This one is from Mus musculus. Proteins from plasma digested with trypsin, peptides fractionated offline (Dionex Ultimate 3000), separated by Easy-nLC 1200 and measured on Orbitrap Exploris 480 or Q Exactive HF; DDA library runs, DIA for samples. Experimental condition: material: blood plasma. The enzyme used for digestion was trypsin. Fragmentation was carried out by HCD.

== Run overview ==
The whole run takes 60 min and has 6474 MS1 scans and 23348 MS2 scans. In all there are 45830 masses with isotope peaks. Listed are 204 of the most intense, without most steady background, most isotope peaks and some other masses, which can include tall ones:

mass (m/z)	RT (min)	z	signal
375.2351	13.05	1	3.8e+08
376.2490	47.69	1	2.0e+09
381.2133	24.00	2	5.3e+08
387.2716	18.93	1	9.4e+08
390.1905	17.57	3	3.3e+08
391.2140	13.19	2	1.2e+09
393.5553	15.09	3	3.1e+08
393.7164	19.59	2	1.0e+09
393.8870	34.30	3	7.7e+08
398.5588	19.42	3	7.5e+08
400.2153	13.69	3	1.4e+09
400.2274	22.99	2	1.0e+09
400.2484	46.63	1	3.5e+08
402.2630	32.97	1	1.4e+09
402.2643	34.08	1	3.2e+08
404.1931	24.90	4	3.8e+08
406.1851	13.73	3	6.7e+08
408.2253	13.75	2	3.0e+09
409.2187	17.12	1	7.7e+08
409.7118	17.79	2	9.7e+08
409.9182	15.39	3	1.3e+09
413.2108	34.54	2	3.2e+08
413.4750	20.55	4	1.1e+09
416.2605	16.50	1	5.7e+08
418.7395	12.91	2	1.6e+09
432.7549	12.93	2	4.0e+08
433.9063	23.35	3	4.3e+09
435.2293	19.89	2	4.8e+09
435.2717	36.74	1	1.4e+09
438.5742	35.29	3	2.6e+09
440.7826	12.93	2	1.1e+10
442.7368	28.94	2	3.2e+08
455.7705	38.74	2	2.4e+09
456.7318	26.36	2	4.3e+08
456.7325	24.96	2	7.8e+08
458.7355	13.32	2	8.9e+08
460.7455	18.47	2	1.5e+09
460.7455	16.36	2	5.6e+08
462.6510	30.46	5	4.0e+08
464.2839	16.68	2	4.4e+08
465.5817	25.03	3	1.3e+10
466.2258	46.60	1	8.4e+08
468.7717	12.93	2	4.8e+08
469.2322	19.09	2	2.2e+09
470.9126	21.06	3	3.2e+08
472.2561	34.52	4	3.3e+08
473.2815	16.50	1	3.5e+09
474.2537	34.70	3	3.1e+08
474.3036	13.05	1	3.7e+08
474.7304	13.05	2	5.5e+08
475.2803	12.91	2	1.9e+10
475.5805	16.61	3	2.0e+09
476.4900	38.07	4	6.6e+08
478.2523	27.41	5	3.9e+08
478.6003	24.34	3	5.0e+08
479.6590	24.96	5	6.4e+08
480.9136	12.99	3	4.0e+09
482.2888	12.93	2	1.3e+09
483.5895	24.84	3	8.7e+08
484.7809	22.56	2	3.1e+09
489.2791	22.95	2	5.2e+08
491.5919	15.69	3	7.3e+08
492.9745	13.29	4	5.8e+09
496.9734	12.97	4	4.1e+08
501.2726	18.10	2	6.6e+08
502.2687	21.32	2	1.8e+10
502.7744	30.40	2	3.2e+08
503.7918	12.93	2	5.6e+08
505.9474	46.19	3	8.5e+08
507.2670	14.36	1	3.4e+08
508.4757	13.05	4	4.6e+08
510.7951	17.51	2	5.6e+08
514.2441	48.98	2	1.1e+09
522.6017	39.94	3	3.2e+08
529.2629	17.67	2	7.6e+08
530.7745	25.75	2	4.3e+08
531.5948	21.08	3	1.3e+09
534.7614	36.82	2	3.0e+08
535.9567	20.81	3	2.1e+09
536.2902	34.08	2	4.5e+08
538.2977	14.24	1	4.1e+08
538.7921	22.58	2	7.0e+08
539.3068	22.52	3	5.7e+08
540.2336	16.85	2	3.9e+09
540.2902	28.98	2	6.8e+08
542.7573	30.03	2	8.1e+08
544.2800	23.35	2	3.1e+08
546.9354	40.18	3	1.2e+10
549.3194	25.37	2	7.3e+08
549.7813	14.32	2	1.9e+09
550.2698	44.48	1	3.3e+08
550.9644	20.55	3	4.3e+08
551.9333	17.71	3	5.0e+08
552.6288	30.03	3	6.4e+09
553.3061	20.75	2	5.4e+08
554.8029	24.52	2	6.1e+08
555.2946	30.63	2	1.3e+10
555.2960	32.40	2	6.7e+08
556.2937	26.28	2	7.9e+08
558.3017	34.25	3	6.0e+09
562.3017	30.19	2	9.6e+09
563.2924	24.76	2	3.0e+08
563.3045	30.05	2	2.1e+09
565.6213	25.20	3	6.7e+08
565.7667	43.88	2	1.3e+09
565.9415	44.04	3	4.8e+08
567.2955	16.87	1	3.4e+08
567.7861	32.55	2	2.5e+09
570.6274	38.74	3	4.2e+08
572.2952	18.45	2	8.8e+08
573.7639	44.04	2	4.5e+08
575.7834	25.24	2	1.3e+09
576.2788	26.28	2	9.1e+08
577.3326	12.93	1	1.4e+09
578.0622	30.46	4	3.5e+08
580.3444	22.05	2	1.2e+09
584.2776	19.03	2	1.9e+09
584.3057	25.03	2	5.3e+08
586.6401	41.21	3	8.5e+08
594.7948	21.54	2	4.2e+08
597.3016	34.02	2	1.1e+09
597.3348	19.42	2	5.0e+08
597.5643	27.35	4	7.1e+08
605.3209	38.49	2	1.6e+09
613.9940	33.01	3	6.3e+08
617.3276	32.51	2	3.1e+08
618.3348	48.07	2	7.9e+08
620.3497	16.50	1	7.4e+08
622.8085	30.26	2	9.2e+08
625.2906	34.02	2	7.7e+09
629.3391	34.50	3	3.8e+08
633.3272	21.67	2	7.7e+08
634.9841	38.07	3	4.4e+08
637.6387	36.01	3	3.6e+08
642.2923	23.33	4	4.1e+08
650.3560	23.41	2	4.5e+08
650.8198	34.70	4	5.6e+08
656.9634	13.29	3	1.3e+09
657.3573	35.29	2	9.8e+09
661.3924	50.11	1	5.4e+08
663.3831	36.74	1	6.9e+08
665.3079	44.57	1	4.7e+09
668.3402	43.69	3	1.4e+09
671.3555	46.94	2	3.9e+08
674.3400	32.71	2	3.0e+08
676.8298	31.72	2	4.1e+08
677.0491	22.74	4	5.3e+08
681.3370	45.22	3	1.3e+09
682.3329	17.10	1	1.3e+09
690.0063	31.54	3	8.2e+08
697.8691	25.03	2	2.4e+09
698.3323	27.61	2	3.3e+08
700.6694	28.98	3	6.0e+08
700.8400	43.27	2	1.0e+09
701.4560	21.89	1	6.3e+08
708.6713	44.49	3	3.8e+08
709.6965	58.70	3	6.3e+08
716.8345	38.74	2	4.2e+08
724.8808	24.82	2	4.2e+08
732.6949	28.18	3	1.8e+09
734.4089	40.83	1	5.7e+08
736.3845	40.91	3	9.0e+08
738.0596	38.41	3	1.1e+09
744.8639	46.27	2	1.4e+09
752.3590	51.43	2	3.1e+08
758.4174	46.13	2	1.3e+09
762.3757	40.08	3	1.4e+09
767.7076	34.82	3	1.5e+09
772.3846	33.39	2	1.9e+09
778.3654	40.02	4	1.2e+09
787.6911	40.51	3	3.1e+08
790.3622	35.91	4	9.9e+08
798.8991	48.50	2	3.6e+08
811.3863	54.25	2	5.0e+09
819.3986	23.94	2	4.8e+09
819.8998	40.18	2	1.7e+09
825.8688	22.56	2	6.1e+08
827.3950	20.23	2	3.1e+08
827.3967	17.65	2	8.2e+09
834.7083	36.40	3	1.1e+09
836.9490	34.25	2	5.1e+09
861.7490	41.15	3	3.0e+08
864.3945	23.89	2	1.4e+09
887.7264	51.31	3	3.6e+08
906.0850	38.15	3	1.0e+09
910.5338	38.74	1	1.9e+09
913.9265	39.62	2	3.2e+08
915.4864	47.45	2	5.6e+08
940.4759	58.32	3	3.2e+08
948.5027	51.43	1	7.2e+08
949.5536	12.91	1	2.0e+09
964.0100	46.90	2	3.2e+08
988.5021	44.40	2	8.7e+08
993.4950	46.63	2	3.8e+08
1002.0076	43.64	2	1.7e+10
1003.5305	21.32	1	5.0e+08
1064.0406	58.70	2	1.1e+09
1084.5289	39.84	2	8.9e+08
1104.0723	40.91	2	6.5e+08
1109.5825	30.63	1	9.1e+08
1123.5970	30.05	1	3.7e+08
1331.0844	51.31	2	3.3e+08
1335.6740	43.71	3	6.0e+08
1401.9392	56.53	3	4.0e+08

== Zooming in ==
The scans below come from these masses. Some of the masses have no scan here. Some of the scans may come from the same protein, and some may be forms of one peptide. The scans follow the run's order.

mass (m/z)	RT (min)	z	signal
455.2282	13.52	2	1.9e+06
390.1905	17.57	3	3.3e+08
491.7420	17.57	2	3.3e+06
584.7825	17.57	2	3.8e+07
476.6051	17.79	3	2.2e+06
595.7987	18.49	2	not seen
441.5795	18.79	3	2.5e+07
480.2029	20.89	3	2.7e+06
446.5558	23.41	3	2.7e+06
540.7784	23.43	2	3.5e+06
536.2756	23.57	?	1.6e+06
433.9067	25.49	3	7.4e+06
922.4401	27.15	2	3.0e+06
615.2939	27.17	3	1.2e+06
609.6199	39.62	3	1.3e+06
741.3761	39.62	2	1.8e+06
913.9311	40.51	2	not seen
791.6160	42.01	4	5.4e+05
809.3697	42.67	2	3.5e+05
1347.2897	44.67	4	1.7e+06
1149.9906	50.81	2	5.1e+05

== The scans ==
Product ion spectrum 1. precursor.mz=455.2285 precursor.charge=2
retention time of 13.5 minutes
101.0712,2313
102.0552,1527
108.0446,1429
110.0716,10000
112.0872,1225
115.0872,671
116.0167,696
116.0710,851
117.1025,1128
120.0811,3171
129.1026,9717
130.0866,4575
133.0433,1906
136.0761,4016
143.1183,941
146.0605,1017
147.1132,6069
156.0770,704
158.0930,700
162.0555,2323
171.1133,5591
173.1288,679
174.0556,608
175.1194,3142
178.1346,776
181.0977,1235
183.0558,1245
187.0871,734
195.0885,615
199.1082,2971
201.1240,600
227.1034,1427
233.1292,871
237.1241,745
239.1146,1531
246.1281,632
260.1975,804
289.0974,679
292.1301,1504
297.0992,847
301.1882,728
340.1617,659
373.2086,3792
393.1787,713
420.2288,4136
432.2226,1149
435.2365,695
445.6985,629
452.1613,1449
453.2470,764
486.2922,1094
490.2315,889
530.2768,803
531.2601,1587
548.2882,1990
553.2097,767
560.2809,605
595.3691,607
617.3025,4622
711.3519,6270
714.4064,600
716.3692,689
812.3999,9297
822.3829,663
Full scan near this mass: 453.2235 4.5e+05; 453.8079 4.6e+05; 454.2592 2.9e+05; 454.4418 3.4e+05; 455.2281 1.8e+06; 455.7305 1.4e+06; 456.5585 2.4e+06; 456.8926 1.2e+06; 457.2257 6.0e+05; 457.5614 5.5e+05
What each peak is:
101.07: Q immonium
129.10: y1-H2O
130.09: y1-NH3
133.04: C(cam) immonium
136.08: Y immonium
147.11: y1
171.11: a2
181.10: b2-H2O
199.11: b2
260.20: y2
393.18: int. TYQ
420.23: y3
452.16: int. YQC(cam)
490.23: b4
530.28: y4-H2O
531.26: y4-NH3
548.29: y4
553.21: int. TYQC(cam)
711.35: y5
812.40: y6
Possible peptides: {"PTYQC(cam)LK": 0.99}

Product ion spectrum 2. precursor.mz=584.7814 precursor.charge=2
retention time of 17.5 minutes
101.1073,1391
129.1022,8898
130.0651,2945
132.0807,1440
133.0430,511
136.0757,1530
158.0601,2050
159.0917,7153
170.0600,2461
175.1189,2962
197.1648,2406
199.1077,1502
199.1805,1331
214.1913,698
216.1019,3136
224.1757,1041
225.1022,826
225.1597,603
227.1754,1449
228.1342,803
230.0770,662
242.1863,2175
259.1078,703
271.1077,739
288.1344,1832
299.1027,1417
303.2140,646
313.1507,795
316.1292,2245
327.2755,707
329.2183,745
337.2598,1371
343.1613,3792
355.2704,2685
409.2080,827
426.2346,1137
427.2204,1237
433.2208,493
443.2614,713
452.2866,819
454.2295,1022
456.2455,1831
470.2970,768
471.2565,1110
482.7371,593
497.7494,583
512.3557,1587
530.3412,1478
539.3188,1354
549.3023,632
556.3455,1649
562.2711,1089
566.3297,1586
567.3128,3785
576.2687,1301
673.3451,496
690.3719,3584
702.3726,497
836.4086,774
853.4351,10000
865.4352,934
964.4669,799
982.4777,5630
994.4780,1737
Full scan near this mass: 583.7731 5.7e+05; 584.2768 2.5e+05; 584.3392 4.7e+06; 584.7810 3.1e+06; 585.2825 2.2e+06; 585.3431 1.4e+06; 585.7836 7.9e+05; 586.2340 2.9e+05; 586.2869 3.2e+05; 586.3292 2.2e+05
What each peak is:
101.11: K immonium
133.04: C(cam) immonium
136.08: Y immonium
159.09: W immonium
175.12: y1
288.13: a2
303.21: y2
316.13: b2
427.22: y6²⁺
482.74: y7-H2O²⁺
530.34: y4
576.27: precursor-NH3²⁺
673.35: y5-NH3
690.37: y5
836.41: y6-NH3
853.44: y6
964.47: y7-H2O
982.48: y7
Possible peptides: {"WEYC(cam)NLKR": 0.99}

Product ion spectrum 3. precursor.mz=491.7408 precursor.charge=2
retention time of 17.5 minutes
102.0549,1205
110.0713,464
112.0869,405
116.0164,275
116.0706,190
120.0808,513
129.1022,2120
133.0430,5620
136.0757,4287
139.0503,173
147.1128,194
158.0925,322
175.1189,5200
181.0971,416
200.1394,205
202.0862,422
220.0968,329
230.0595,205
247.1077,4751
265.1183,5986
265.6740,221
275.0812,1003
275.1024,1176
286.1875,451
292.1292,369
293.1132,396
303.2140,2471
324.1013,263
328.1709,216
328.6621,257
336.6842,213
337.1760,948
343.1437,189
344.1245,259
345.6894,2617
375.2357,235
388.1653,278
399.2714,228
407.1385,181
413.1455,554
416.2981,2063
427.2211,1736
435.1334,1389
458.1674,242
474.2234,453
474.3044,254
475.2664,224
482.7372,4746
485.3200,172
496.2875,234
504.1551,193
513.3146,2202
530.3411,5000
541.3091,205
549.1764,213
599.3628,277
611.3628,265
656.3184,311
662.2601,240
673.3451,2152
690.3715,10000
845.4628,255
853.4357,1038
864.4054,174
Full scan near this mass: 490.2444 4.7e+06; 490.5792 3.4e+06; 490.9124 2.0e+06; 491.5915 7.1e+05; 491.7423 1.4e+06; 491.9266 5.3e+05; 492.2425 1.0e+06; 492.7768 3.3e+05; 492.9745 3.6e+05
Relative to scan 2, this peptide measures about 186.08 Da lighter. The two peak together, so the shorter may have broken off the longer in the ion source. Recurring here: that scan's y1, y2, y4, y5, y6 and y6²⁺.
What each peak is:
102.05: a1
112.09: R-NH3 immonium
133.04: C(cam) immonium
136.08: Y immonium
158.09: y1-NH3
175.12: y1
265.12: a2
265.67: y4²⁺
275.08: int. C(cam)N
275.10: b2-H2O
286.19: y2-NH3
293.11: b2
303.21: y2
324.10: int. YC(cam)
337.18: y5-NH3²⁺
345.69: y5²⁺
388.17: int. C(cam)NL
399.27: y3-NH3
416.30: y3
427.22: y6²⁺
435.13: b3-H2O
482.74: precursor-H2O²⁺
513.31: y4-NH3
530.34: y4
549.18: b4-H2O
662.26: b5-H2O
673.35: y5-NH3
690.37: y5
853.44: y6
Possible peptides: {"EYC(cam)NLKR": 0.99}

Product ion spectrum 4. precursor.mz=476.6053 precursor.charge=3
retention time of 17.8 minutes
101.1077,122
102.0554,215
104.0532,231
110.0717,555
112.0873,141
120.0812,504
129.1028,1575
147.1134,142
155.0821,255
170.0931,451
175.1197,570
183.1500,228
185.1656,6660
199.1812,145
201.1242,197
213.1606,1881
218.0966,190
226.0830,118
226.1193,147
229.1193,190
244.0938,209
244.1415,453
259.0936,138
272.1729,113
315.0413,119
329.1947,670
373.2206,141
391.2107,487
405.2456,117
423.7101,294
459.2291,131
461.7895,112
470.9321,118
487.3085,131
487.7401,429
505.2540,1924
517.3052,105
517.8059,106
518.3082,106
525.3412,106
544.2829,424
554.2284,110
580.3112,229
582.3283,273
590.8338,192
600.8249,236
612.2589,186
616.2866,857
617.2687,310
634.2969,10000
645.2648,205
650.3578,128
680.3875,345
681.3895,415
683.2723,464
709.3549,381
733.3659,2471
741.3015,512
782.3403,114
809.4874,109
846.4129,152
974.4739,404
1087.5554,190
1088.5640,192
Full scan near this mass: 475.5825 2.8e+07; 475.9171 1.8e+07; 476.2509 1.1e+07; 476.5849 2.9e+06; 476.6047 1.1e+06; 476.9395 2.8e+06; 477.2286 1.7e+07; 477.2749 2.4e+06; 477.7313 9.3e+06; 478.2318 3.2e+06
What each peak is:
101.11: a1
102.06: E immonium
110.07: H immonium
112.09: R-NH3 immonium
175.12: y1
423.71: y6²⁺
459.23: y7²⁺
470.93: precursor-NH3³⁺
487.74: y8²⁺
544.28: y9²⁺
580.31: y4
600.82: y10²⁺
650.36: y11²⁺
709.35: y5
846.41: y6
974.47: y8
1087.56: y9
1088.56: y9 M+1
Possible peptides: {"KVILGAHEEYIR": 0.90}

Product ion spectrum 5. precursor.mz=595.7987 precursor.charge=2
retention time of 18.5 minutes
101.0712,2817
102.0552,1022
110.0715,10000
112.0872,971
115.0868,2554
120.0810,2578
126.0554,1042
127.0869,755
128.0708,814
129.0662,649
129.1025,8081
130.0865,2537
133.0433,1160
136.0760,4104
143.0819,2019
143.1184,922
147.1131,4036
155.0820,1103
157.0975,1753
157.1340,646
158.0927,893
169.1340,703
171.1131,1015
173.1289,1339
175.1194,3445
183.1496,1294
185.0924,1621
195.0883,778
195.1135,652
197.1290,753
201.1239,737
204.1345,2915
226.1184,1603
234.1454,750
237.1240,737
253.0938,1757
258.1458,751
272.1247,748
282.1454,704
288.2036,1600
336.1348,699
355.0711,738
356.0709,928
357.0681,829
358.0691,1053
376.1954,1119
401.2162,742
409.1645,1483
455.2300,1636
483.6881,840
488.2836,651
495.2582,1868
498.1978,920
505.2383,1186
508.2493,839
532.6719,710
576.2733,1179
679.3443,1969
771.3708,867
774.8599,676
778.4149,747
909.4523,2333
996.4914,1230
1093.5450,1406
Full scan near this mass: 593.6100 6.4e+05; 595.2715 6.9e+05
Compared with scan 1, this peptide measures about 281.14 Da heavier. The peaks in common include scan 1's y1. Shifted by that mass: scan 1's b4 to 771.37 (b7 here), y6 to 1093.55 (y9 here).
What each peak is:
101.07: Q immonium
129.10: y1-H2O
130.09: y1-NH3
133.04: C(cam) immonium
136.08: Y immonium
147.11: y1
195.11: b2
282.15: b3
455.23: y7²⁺
771.37: b7
909.45: y7
996.49: y8
1093.55: y9
Possible peptides: {"PPSPTYQC(cam)LK": 0.99}

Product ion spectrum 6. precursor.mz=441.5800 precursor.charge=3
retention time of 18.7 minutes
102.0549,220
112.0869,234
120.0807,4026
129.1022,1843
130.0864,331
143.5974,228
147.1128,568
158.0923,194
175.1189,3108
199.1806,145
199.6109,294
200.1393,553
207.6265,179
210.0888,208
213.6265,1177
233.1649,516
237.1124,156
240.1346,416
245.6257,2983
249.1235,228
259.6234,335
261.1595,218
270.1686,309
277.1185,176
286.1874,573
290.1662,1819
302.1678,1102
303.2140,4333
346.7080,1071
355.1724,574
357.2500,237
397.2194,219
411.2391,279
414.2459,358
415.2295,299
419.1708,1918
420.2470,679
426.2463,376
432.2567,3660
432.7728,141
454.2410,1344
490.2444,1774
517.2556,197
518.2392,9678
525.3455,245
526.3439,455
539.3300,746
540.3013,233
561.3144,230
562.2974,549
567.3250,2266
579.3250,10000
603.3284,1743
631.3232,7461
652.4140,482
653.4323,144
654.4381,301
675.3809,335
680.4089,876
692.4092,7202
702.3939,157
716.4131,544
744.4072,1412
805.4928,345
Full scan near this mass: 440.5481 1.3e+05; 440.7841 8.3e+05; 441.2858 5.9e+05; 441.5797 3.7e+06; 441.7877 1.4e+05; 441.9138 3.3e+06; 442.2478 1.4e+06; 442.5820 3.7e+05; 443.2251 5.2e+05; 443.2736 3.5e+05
What each peak is:
102.05: E immonium
112.09: R-NH3 immonium
120.08: F immonium
143.60: y2-NH3²⁺
158.09: y1-NH3
175.12: y1
207.63: y3-H2O²⁺
210.09: b3²⁺
233.16: int. LF-CO
249.12: int. FE-CO
259.62: b4²⁺
261.16: int. LF
277.12: int. FE
286.19: y2-NH3
290.17: y4²⁺
303.21: y2
346.71: y5²⁺
355.17: b3-CH4SO
414.25: y3-H2O
415.23: y3-NH3
419.17: b3
420.25: precursor-CH4SO³⁺
432.26: y3
454.24: b4-CH4SO
490.24: a4
518.24: b4
561.31: y4-H2O
562.30: y4-NH3
567.33: b5-CH4SO
579.33: y4
603.33: a5
631.32: b5
675.38: y5-NH3
680.41: b6-CH4SO
692.41: y5
716.41: a6
744.41: b6
805.49: y6
Possible peptides: {"M(ox)RDVILFEKR": 0.99}

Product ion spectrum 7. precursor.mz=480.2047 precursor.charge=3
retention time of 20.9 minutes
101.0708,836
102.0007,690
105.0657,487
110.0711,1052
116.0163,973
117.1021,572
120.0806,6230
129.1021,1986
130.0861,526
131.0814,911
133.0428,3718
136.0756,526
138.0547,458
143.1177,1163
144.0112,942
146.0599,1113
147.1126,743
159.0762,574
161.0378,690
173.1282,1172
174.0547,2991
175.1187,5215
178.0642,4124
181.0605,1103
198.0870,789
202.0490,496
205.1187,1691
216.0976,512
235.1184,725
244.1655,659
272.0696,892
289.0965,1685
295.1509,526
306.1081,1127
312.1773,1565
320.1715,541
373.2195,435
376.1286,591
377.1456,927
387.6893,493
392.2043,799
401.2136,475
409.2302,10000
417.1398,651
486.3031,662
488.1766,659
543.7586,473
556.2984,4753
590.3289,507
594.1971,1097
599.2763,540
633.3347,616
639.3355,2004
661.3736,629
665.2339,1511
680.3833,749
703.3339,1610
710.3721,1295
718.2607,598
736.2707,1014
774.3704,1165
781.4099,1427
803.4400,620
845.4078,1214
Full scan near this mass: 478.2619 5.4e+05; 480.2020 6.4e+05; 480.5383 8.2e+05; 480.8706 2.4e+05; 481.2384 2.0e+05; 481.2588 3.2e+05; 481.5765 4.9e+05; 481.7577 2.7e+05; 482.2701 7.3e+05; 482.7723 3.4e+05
What each peak is:
101.07: Q immonium
110.07: H immonium
120.08: F immonium
133.04: a1
175.12: y1
198.09: int. QS-H2O
205.12: y3²⁺
216.10: int. QS
235.12: int. PH
272.07: b2-NH3
289.10: b2
295.15: y2-NH3
306.11: int. SW(diox)
312.18: y2
376.13: b3
377.15: int. SW(diox)A
387.69: y6²⁺
392.20: y3-NH3
409.23: y3
556.30: y4
594.20: b4
639.34: y5-CH4SO
665.23: b5
703.33: y5
710.37: y6-CH4SO
718.26: b6-H2O
736.27: b6
774.37: y6
781.41: y7-CH4SO
845.41: y7
Possible peptides: {"C(cam)QSW(diox)AAM(ox)FPHR": 0.90}

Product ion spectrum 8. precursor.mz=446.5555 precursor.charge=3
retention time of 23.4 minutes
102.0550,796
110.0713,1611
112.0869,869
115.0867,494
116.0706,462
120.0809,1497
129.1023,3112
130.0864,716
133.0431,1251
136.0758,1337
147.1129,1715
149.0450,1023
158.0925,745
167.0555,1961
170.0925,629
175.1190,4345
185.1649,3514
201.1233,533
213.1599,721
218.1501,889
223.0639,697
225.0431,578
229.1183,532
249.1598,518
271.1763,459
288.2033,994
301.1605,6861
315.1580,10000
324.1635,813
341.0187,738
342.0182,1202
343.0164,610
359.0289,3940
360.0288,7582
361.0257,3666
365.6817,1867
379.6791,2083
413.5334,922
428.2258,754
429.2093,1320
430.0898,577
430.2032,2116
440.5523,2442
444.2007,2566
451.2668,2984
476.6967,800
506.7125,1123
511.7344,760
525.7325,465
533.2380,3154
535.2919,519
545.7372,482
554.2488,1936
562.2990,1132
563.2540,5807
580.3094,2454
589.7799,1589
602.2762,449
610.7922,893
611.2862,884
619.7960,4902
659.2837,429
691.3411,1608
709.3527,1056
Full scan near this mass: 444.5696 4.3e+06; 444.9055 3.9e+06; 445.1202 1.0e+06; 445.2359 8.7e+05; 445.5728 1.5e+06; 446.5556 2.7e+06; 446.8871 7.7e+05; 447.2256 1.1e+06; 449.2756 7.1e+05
What each peak is: none made
Possible peptides: not identified

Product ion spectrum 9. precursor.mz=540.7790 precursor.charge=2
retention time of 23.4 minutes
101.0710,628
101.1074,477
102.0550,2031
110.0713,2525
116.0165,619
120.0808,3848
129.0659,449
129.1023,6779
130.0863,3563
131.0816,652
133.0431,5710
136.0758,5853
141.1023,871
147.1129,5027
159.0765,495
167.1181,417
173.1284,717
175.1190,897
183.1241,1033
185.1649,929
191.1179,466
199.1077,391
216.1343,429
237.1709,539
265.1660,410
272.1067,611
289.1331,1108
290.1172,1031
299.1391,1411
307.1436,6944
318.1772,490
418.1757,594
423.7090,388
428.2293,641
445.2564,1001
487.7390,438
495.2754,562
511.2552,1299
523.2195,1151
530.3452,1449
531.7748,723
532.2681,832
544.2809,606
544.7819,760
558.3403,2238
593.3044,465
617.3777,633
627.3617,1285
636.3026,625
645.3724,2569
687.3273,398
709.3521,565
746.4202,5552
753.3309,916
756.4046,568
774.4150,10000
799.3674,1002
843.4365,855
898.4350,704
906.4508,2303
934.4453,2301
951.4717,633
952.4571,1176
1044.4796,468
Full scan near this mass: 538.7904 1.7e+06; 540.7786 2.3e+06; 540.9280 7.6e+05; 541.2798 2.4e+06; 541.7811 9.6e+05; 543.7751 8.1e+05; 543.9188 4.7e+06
What each peak is:
101.11: K immonium
102.06: E immonium
129.10: y1-H2O
130.09: y1-NH3
133.04: C(cam) immonium
136.08: Y immonium
147.11: y1
183.12: b1
265.17: b2-NH3
289.13: y2-H2O
290.12: y2-NH3
307.14: y2
418.18: y3-H2O
428.23: b3-NH3
445.26: b3
523.22: y4
530.35: a4
531.77: precursor-H2O²⁺
532.27: precursor-NH3²⁺
558.34: b4
617.38: a5
627.36: b5-H2O
636.30: y5
645.37: b5
746.42: a6
756.40: b6-H2O
774.42: b6
799.37: y6
898.44: y7
906.45: a7
934.45: b7
Possible peptides: {"(+26)-RVYLSEC(cam)K": 0.90}

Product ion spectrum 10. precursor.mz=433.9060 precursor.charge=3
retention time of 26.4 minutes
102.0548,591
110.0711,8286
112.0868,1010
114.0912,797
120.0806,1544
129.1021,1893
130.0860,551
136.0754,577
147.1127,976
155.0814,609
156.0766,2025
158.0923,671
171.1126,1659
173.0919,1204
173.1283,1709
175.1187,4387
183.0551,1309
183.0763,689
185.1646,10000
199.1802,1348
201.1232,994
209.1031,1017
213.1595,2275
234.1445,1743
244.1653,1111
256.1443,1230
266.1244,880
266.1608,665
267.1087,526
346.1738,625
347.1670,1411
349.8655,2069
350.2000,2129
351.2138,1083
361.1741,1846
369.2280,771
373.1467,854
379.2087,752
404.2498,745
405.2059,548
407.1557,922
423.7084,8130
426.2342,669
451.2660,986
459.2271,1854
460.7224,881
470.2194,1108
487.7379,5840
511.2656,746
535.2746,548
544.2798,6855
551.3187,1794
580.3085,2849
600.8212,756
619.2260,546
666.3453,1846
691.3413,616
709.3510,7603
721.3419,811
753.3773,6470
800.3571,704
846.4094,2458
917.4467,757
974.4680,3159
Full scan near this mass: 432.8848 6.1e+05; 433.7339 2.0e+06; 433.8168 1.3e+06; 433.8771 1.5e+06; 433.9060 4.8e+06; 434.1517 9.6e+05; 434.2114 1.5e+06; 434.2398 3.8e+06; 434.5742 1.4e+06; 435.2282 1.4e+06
Compared with scan 4, this peptide measures about 128.10 Da lighter. Recurring here: scan 4's y5, y6, y6²⁺, y7²⁺, y8, y8²⁺, y9²⁺ and y10²⁺.
What each peak is:
102.05: E immonium
110.07: H immonium
112.09: R-NH3 immonium
136.08: Y immonium
158.09: y1-NH3
171.11: int. LG
175.12: y1
185.16: a2
209.10: int. AH
213.16: b2
266.12: int. GAH
267.11: int. HE
346.17: y5-H2O²⁺
379.21: int. LGAH
423.71: y6²⁺
451.27: y3
459.23: y7²⁺
487.74: y8²⁺
535.27: y9-H2O²⁺
544.28: y9²⁺
580.31: y4
600.82: y10²⁺
691.34: y5-H2O
709.35: y5
846.41: y6
917.45: y7
974.47: y8
Possible peptides: {"VILGAHEEYIR": 0.99}

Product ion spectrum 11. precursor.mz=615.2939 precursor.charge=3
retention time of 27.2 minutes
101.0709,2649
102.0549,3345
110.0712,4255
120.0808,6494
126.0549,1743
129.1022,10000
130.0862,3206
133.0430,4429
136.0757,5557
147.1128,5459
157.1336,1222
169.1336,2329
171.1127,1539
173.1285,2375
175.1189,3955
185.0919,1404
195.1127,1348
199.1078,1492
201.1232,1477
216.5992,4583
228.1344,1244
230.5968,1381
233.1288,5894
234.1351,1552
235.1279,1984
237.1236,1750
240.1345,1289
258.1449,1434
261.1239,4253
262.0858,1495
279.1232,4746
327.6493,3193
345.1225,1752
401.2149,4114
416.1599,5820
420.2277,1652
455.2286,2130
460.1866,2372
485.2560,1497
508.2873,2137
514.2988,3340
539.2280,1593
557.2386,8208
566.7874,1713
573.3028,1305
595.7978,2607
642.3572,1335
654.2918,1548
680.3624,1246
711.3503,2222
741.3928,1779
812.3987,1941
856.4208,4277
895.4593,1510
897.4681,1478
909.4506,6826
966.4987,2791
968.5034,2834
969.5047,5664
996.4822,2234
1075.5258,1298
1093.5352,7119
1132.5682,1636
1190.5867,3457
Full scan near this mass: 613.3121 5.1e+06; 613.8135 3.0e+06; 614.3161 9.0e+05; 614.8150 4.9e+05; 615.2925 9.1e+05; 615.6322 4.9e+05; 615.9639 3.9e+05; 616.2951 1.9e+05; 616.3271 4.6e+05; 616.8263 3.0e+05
Compared with scan 5, this peptide measures about 653.28 Da heavier. Shared peaks include scan 5's y1, y7, y7²⁺, y8 and y9.
What each peak is:
101.07: Q immonium
129.10: y1-H2O
130.09: y1-NH3
133.04: a1
136.08: Y immonium
147.11: y1
262.09: b2
345.12: b3-H2O
420.23: y3
455.23: y7²⁺
460.19: b4
539.23: b5-H2O
557.24: b5
573.30: int. PPPPPS
595.80: y10²⁺
654.29: b6
711.35: y5
812.40: y6
909.45: y7
996.48: y8
1075.53: y9-H2O
1093.54: y9
1190.59: y10
Possible peptides: {"C(cam)TTPPPPPSPTYQC(cam)LK": 0.99}

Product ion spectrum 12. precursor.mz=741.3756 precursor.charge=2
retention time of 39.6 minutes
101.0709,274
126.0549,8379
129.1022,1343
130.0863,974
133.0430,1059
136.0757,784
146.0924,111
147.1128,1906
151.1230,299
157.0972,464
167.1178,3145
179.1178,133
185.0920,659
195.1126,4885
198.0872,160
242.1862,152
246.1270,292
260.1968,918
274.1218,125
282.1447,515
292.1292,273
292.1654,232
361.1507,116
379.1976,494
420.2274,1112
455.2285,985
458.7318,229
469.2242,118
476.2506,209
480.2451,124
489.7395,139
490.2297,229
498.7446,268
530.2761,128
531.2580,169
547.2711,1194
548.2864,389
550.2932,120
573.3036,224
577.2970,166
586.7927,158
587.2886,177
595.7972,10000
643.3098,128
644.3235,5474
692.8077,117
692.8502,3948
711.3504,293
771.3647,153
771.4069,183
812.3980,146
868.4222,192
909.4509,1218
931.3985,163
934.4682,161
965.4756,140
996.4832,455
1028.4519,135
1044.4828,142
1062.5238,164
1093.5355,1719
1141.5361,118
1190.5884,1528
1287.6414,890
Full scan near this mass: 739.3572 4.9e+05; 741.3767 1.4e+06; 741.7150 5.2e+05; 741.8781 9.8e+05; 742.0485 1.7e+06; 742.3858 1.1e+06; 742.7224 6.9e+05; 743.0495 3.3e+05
Against scan 5, the neutral mass is about 291.15 Da heavier. The peaks in common include scan 5's b2, y1, y7, y7²⁺, y8 and y9. Moved by the same mass: that scan's b3 to 573.30 (b6 here), b7 to 1062.52 (b10 here).
What each peak is:
101.07: Q immonium
129.10: y1-H2O
130.09: y1-NH3
133.04: C(cam) immonium
136.08: Y immonium
147.11: y1
157.10: int. PS-CO
167.12: a2
185.09: int. PS
195.11: b2
242.19: y2-H2O
246.13: int. C(cam)L-CO
260.20: y2
274.12: int. C(cam)L
282.14: int. PPS
292.13: int. YQ
292.17: b3
379.20: int. PPPS
420.23: y3
455.23: y7²⁺
476.25: int. PPPPS
480.25: int. PPSPT
489.74: y8-H2O²⁺
490.23: y8-NH3²⁺
498.74: y8²⁺
530.28: y4-H2O
531.26: y4-NH3
547.27: y9²⁺
548.29: y4
573.30: b6
577.30: int. PPPSPT
586.79: y10-H2O²⁺
587.29: y10-NH3²⁺
595.80: y10²⁺
643.31: int. PPSPTY
644.32: y11²⁺
692.85: y12²⁺
711.35: y5
771.41: b8
812.40: y6
909.45: y7
934.47: b9
996.48: y8
1062.52: b10
1093.54: y9
1190.59: y10
1287.64: y11
Possible peptides: {"PPPPPSPTYQC(cam)LK": 0.99}

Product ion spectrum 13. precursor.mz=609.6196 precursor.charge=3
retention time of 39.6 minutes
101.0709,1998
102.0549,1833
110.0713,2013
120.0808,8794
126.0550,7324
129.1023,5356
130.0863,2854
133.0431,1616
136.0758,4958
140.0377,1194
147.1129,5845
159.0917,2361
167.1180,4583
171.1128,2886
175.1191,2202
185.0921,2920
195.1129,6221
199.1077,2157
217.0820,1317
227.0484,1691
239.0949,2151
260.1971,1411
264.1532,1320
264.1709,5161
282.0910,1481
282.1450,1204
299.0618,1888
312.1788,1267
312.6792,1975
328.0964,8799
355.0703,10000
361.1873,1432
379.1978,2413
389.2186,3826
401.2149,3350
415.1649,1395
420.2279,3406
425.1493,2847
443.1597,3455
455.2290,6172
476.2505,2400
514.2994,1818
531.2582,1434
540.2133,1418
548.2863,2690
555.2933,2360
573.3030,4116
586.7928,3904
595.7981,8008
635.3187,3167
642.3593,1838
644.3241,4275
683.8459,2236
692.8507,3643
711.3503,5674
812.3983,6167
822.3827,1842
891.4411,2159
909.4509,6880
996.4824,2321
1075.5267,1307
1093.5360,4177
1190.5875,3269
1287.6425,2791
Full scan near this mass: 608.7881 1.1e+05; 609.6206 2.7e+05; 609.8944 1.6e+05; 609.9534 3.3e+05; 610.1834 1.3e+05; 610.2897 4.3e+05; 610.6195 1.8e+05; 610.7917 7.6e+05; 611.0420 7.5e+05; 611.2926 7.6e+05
Compared with scan 11, this peptide measures about 17.02 Da lighter. Shared peaks include scan 11's y5, y6, y7, y7²⁺, y8, y9, y10 and y10²⁺. Shifted by that mass: that scan's b4 to 443.16, b5 to 540.21.
What each peak is:
101.07: Q immonium
129.10: y1-H2O
130.09: y1-NH3
133.04: C(cam) immonium
136.08: Y immonium
147.11: y1
167.12: int. PP-CO
171.11: int. TP-CO
185.09: int. PS
195.11: int. PP
199.11: int. TP
227.05: b2-H2O
260.20: y2
282.15: int. PPS
328.10: b3-H2O
379.20: int. PPPS
389.22: int. PPPP
415.16: a4
420.23: y3
425.15: b4-H2O
443.16: b4
455.23: y7²⁺
476.25: int. PPPPS
531.26: y4-NH3
540.21: b5
548.29: y4
573.30: int. PPPPPS
586.79: y10-H2O²⁺
595.80: y10²⁺
635.32: y11-H2O²⁺
644.32: y11²⁺
683.85: y12-H2O²⁺
692.85: y12²⁺
711.35: y5
812.40: y6
891.44: y7-H2O
909.45: y7
996.48: y8
1075.53: y9-H2O
1093.54: y9
1190.59: y10
1287.64: y11
Possible peptides: {"C(pyrocam)TTPPPPPSPTYQC(cam)LK": 0.75, "other": 0.25}

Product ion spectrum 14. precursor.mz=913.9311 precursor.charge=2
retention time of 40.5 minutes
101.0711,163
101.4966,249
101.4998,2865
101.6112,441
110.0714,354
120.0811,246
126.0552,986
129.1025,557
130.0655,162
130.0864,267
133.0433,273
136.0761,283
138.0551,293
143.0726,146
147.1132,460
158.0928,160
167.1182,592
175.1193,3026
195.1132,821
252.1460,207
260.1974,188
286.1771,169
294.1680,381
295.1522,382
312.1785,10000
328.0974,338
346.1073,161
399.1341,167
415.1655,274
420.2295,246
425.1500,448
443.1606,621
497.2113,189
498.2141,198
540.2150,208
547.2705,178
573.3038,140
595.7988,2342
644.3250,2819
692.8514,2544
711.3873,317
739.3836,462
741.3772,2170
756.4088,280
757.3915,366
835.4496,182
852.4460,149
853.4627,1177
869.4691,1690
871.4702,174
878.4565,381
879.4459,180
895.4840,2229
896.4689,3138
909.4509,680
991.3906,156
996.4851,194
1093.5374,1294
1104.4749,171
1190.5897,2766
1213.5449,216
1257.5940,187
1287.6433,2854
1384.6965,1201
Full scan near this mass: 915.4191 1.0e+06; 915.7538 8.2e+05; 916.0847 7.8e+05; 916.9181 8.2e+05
Against scan 11, the neutral mass is about 17.01 Da lighter. Recurring here: scan 11's y1, y3, y7, y8, y9, y10 and y10²⁺. Shifted by that mass: that scan's b5 to 540.22.
What each peak is:
101.07: Q immonium
129.10: y1-H2O
130.09: y1-NH3
133.04: C(cam) immonium
136.08: Y immonium
147.11: y1
260.20: y2
328.10: b3-H2O
346.11: b3
415.17: a4
420.23: y3
425.15: b4-H2O
443.16: b4
540.22: b5
547.27: y9²⁺
573.30: int. PPPPPS
595.80: y10²⁺
644.33: y11²⁺
692.85: y12²⁺
741.38: y13²⁺
909.45: y7
996.49: y8
1093.54: y9
1190.59: y10
1287.64: y11
1384.70: y12
Possible peptides: {"C(pyrocam)TTPPPPPSPTYQC(cam)LK": 0.70, "other": 0.30}

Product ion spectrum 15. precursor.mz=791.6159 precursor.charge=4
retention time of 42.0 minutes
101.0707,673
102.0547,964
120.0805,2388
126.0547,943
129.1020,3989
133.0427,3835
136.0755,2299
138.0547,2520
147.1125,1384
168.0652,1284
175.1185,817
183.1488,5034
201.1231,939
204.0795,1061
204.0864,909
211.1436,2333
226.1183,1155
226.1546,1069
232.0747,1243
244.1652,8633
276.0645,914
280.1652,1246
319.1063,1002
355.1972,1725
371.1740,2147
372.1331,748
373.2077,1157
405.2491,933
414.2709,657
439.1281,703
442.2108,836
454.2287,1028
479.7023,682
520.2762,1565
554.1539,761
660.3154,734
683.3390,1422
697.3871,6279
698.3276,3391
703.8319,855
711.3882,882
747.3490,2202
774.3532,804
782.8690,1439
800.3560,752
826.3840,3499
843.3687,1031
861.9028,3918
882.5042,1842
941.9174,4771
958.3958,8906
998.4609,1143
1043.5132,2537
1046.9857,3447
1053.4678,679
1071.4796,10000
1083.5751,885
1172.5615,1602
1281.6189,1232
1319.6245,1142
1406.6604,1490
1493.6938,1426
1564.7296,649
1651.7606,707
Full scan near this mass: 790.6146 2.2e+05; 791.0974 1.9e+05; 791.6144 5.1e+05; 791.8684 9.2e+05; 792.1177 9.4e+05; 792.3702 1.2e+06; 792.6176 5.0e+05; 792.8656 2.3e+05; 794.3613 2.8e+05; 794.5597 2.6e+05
What each peak is: none made
Possible peptides: unknown

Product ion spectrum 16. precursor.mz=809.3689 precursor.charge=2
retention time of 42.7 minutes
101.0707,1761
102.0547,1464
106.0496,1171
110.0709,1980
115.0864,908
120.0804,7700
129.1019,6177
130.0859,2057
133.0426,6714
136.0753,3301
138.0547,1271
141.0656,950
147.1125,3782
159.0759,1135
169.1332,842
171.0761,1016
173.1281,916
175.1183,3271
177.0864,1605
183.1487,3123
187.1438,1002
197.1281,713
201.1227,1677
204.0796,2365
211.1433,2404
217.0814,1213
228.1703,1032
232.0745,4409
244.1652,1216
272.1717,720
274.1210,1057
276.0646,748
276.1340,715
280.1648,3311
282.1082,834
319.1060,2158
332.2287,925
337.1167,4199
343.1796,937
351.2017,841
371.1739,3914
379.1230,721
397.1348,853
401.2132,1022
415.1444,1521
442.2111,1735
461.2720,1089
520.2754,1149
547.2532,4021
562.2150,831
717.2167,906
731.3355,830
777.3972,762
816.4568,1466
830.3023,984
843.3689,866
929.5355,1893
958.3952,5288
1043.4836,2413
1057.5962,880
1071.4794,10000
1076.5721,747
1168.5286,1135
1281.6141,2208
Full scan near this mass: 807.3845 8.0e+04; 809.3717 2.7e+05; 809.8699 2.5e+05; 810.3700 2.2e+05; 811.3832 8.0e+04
What each peak is:
106.05: y1
133.04: C(cam) immonium
136.08: Y immonium
159.08: y2-H2O
177.09: y2
319.11: y3-H2O
337.12: y3
371.17: int. PLC(cam)
442.21: int. PLC(cam)A
520.28: b4
547.25: y5
843.37: b6
958.40: b7
1043.48: a8
1071.48: b8
1168.53: b9
1281.61: b10
Possible peptides: {"KLYDYC(cam)DIPLC(cam)AS": 0.99}

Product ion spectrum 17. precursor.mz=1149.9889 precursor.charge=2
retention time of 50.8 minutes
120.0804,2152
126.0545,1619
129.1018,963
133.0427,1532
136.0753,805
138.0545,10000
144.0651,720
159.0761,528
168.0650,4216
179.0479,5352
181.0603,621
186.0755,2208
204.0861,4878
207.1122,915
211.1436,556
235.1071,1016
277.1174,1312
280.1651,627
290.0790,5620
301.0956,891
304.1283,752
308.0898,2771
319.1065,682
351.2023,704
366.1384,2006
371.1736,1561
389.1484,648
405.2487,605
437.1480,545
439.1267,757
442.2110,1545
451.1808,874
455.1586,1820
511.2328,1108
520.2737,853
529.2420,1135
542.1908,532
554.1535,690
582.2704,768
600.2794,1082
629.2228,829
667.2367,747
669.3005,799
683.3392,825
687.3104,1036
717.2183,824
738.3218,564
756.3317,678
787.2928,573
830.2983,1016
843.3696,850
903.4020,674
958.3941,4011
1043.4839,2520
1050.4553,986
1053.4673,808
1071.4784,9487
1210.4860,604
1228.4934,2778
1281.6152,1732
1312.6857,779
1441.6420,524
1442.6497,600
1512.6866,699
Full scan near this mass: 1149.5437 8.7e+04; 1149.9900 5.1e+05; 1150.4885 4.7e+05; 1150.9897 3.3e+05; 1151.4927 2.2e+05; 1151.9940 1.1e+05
Compared with scan 16, this peptide measures about 681.24 Da heavier. The peaks in common include that scan's b4, b6, b7, b8 and b10. Moved by the same mass: that scan's y1 to 787.29 (y7 here), y5 to 1228.49 (y11 here).
What each peak is:
120.08: F immonium
133.04: C(cam) immonium
136.08: Y immonium
159.08: int. AS
179.05: y1
207.11: int. SF-CO
211.14: int. IP
235.11: int. SF
277.12: int. FE
290.08: y2-H2O
301.10: int. C(cam)AS-H2O
308.09: y2
319.11: int. C(cam)AS
371.17: int. PLC(cam)
389.15: int. C(cam)DI
405.25: b3
437.15: y3-H2O
439.13: int. DYC(cam)
442.21: int. PLC(cam)A
451.18: int. SSFE
455.16: y3
520.27: b4
529.24: int. PLC(cam)AS
542.19: y4
554.15: int. DYC(cam)D
600.28: int. PLC(cam)ASA
629.22: y5
683.34: b5
787.29: y7
843.37: b6
958.39: b7
1043.48: a8
1053.47: b8-H2O
1071.48: b8
1210.49: y11-H2O
1228.49: y11
1281.62: b10
1441.64: b11
1442.65: b11 M+1
1512.69: b12
Possible peptides: {"KLYDYC(cam)DIPLC(cam)ASASSFEC(cam)": 0.99}

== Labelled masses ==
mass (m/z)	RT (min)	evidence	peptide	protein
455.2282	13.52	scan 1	PTYQC(cam)LK	Plg
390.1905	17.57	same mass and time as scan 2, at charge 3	WEYC(cam)NLKR	Plg
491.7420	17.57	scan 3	EYC(cam)NLKR	Plg
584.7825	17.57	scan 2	WEYC(cam)NLKR	Plg
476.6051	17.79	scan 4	KVILGAHEEYIR	Plg
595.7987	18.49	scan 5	PPSPTYQC(cam)LK	Plg
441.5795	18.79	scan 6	M(ox)RDVILFEKR	Plg
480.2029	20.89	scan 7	C(cam)QSW(diox)AAM(ox)FPHR	Plg
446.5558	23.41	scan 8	unknown	-
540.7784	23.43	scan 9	(+26)-RVYLSEC(cam)K	Plg
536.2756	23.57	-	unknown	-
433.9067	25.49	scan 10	VILGAHEEYIR	Plg
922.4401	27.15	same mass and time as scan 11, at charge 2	C(cam)TTPPPPPSPTYQC(cam)LK	Plg
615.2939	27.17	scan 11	C(cam)TTPPPPPSPTYQC(cam)LK	Plg
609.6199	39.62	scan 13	C(pyrocam)TTPPPPPSPTYQC(cam)LK (uncertain)	Plg, if the peptide is right
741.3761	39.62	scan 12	PPPPPSPTYQC(cam)LK	Plg
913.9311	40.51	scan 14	C(pyrocam)TTPPPPPSPTYQC(cam)LK (uncertain)	Plg, if the peptide is right
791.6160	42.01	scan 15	unknown	-
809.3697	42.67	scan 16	KLYDYC(cam)DIPLC(cam)AS	Plg
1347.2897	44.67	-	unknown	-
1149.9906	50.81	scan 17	KLYDYC(cam)DIPLC(cam)ASASSFEC(cam)	Plg

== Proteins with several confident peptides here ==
- Scans 1, 2, 3, 4, 5, 6, 7, 9, 10, 11, 12, 16 and 17: 13 peptides of Plasminogen (Plg, P20918). These scans cover residues 88-104, 262-277, 398-408, 446-453, 550-568 and 636-647 of its 812 residues. Scans 13 and 14 may belong here too.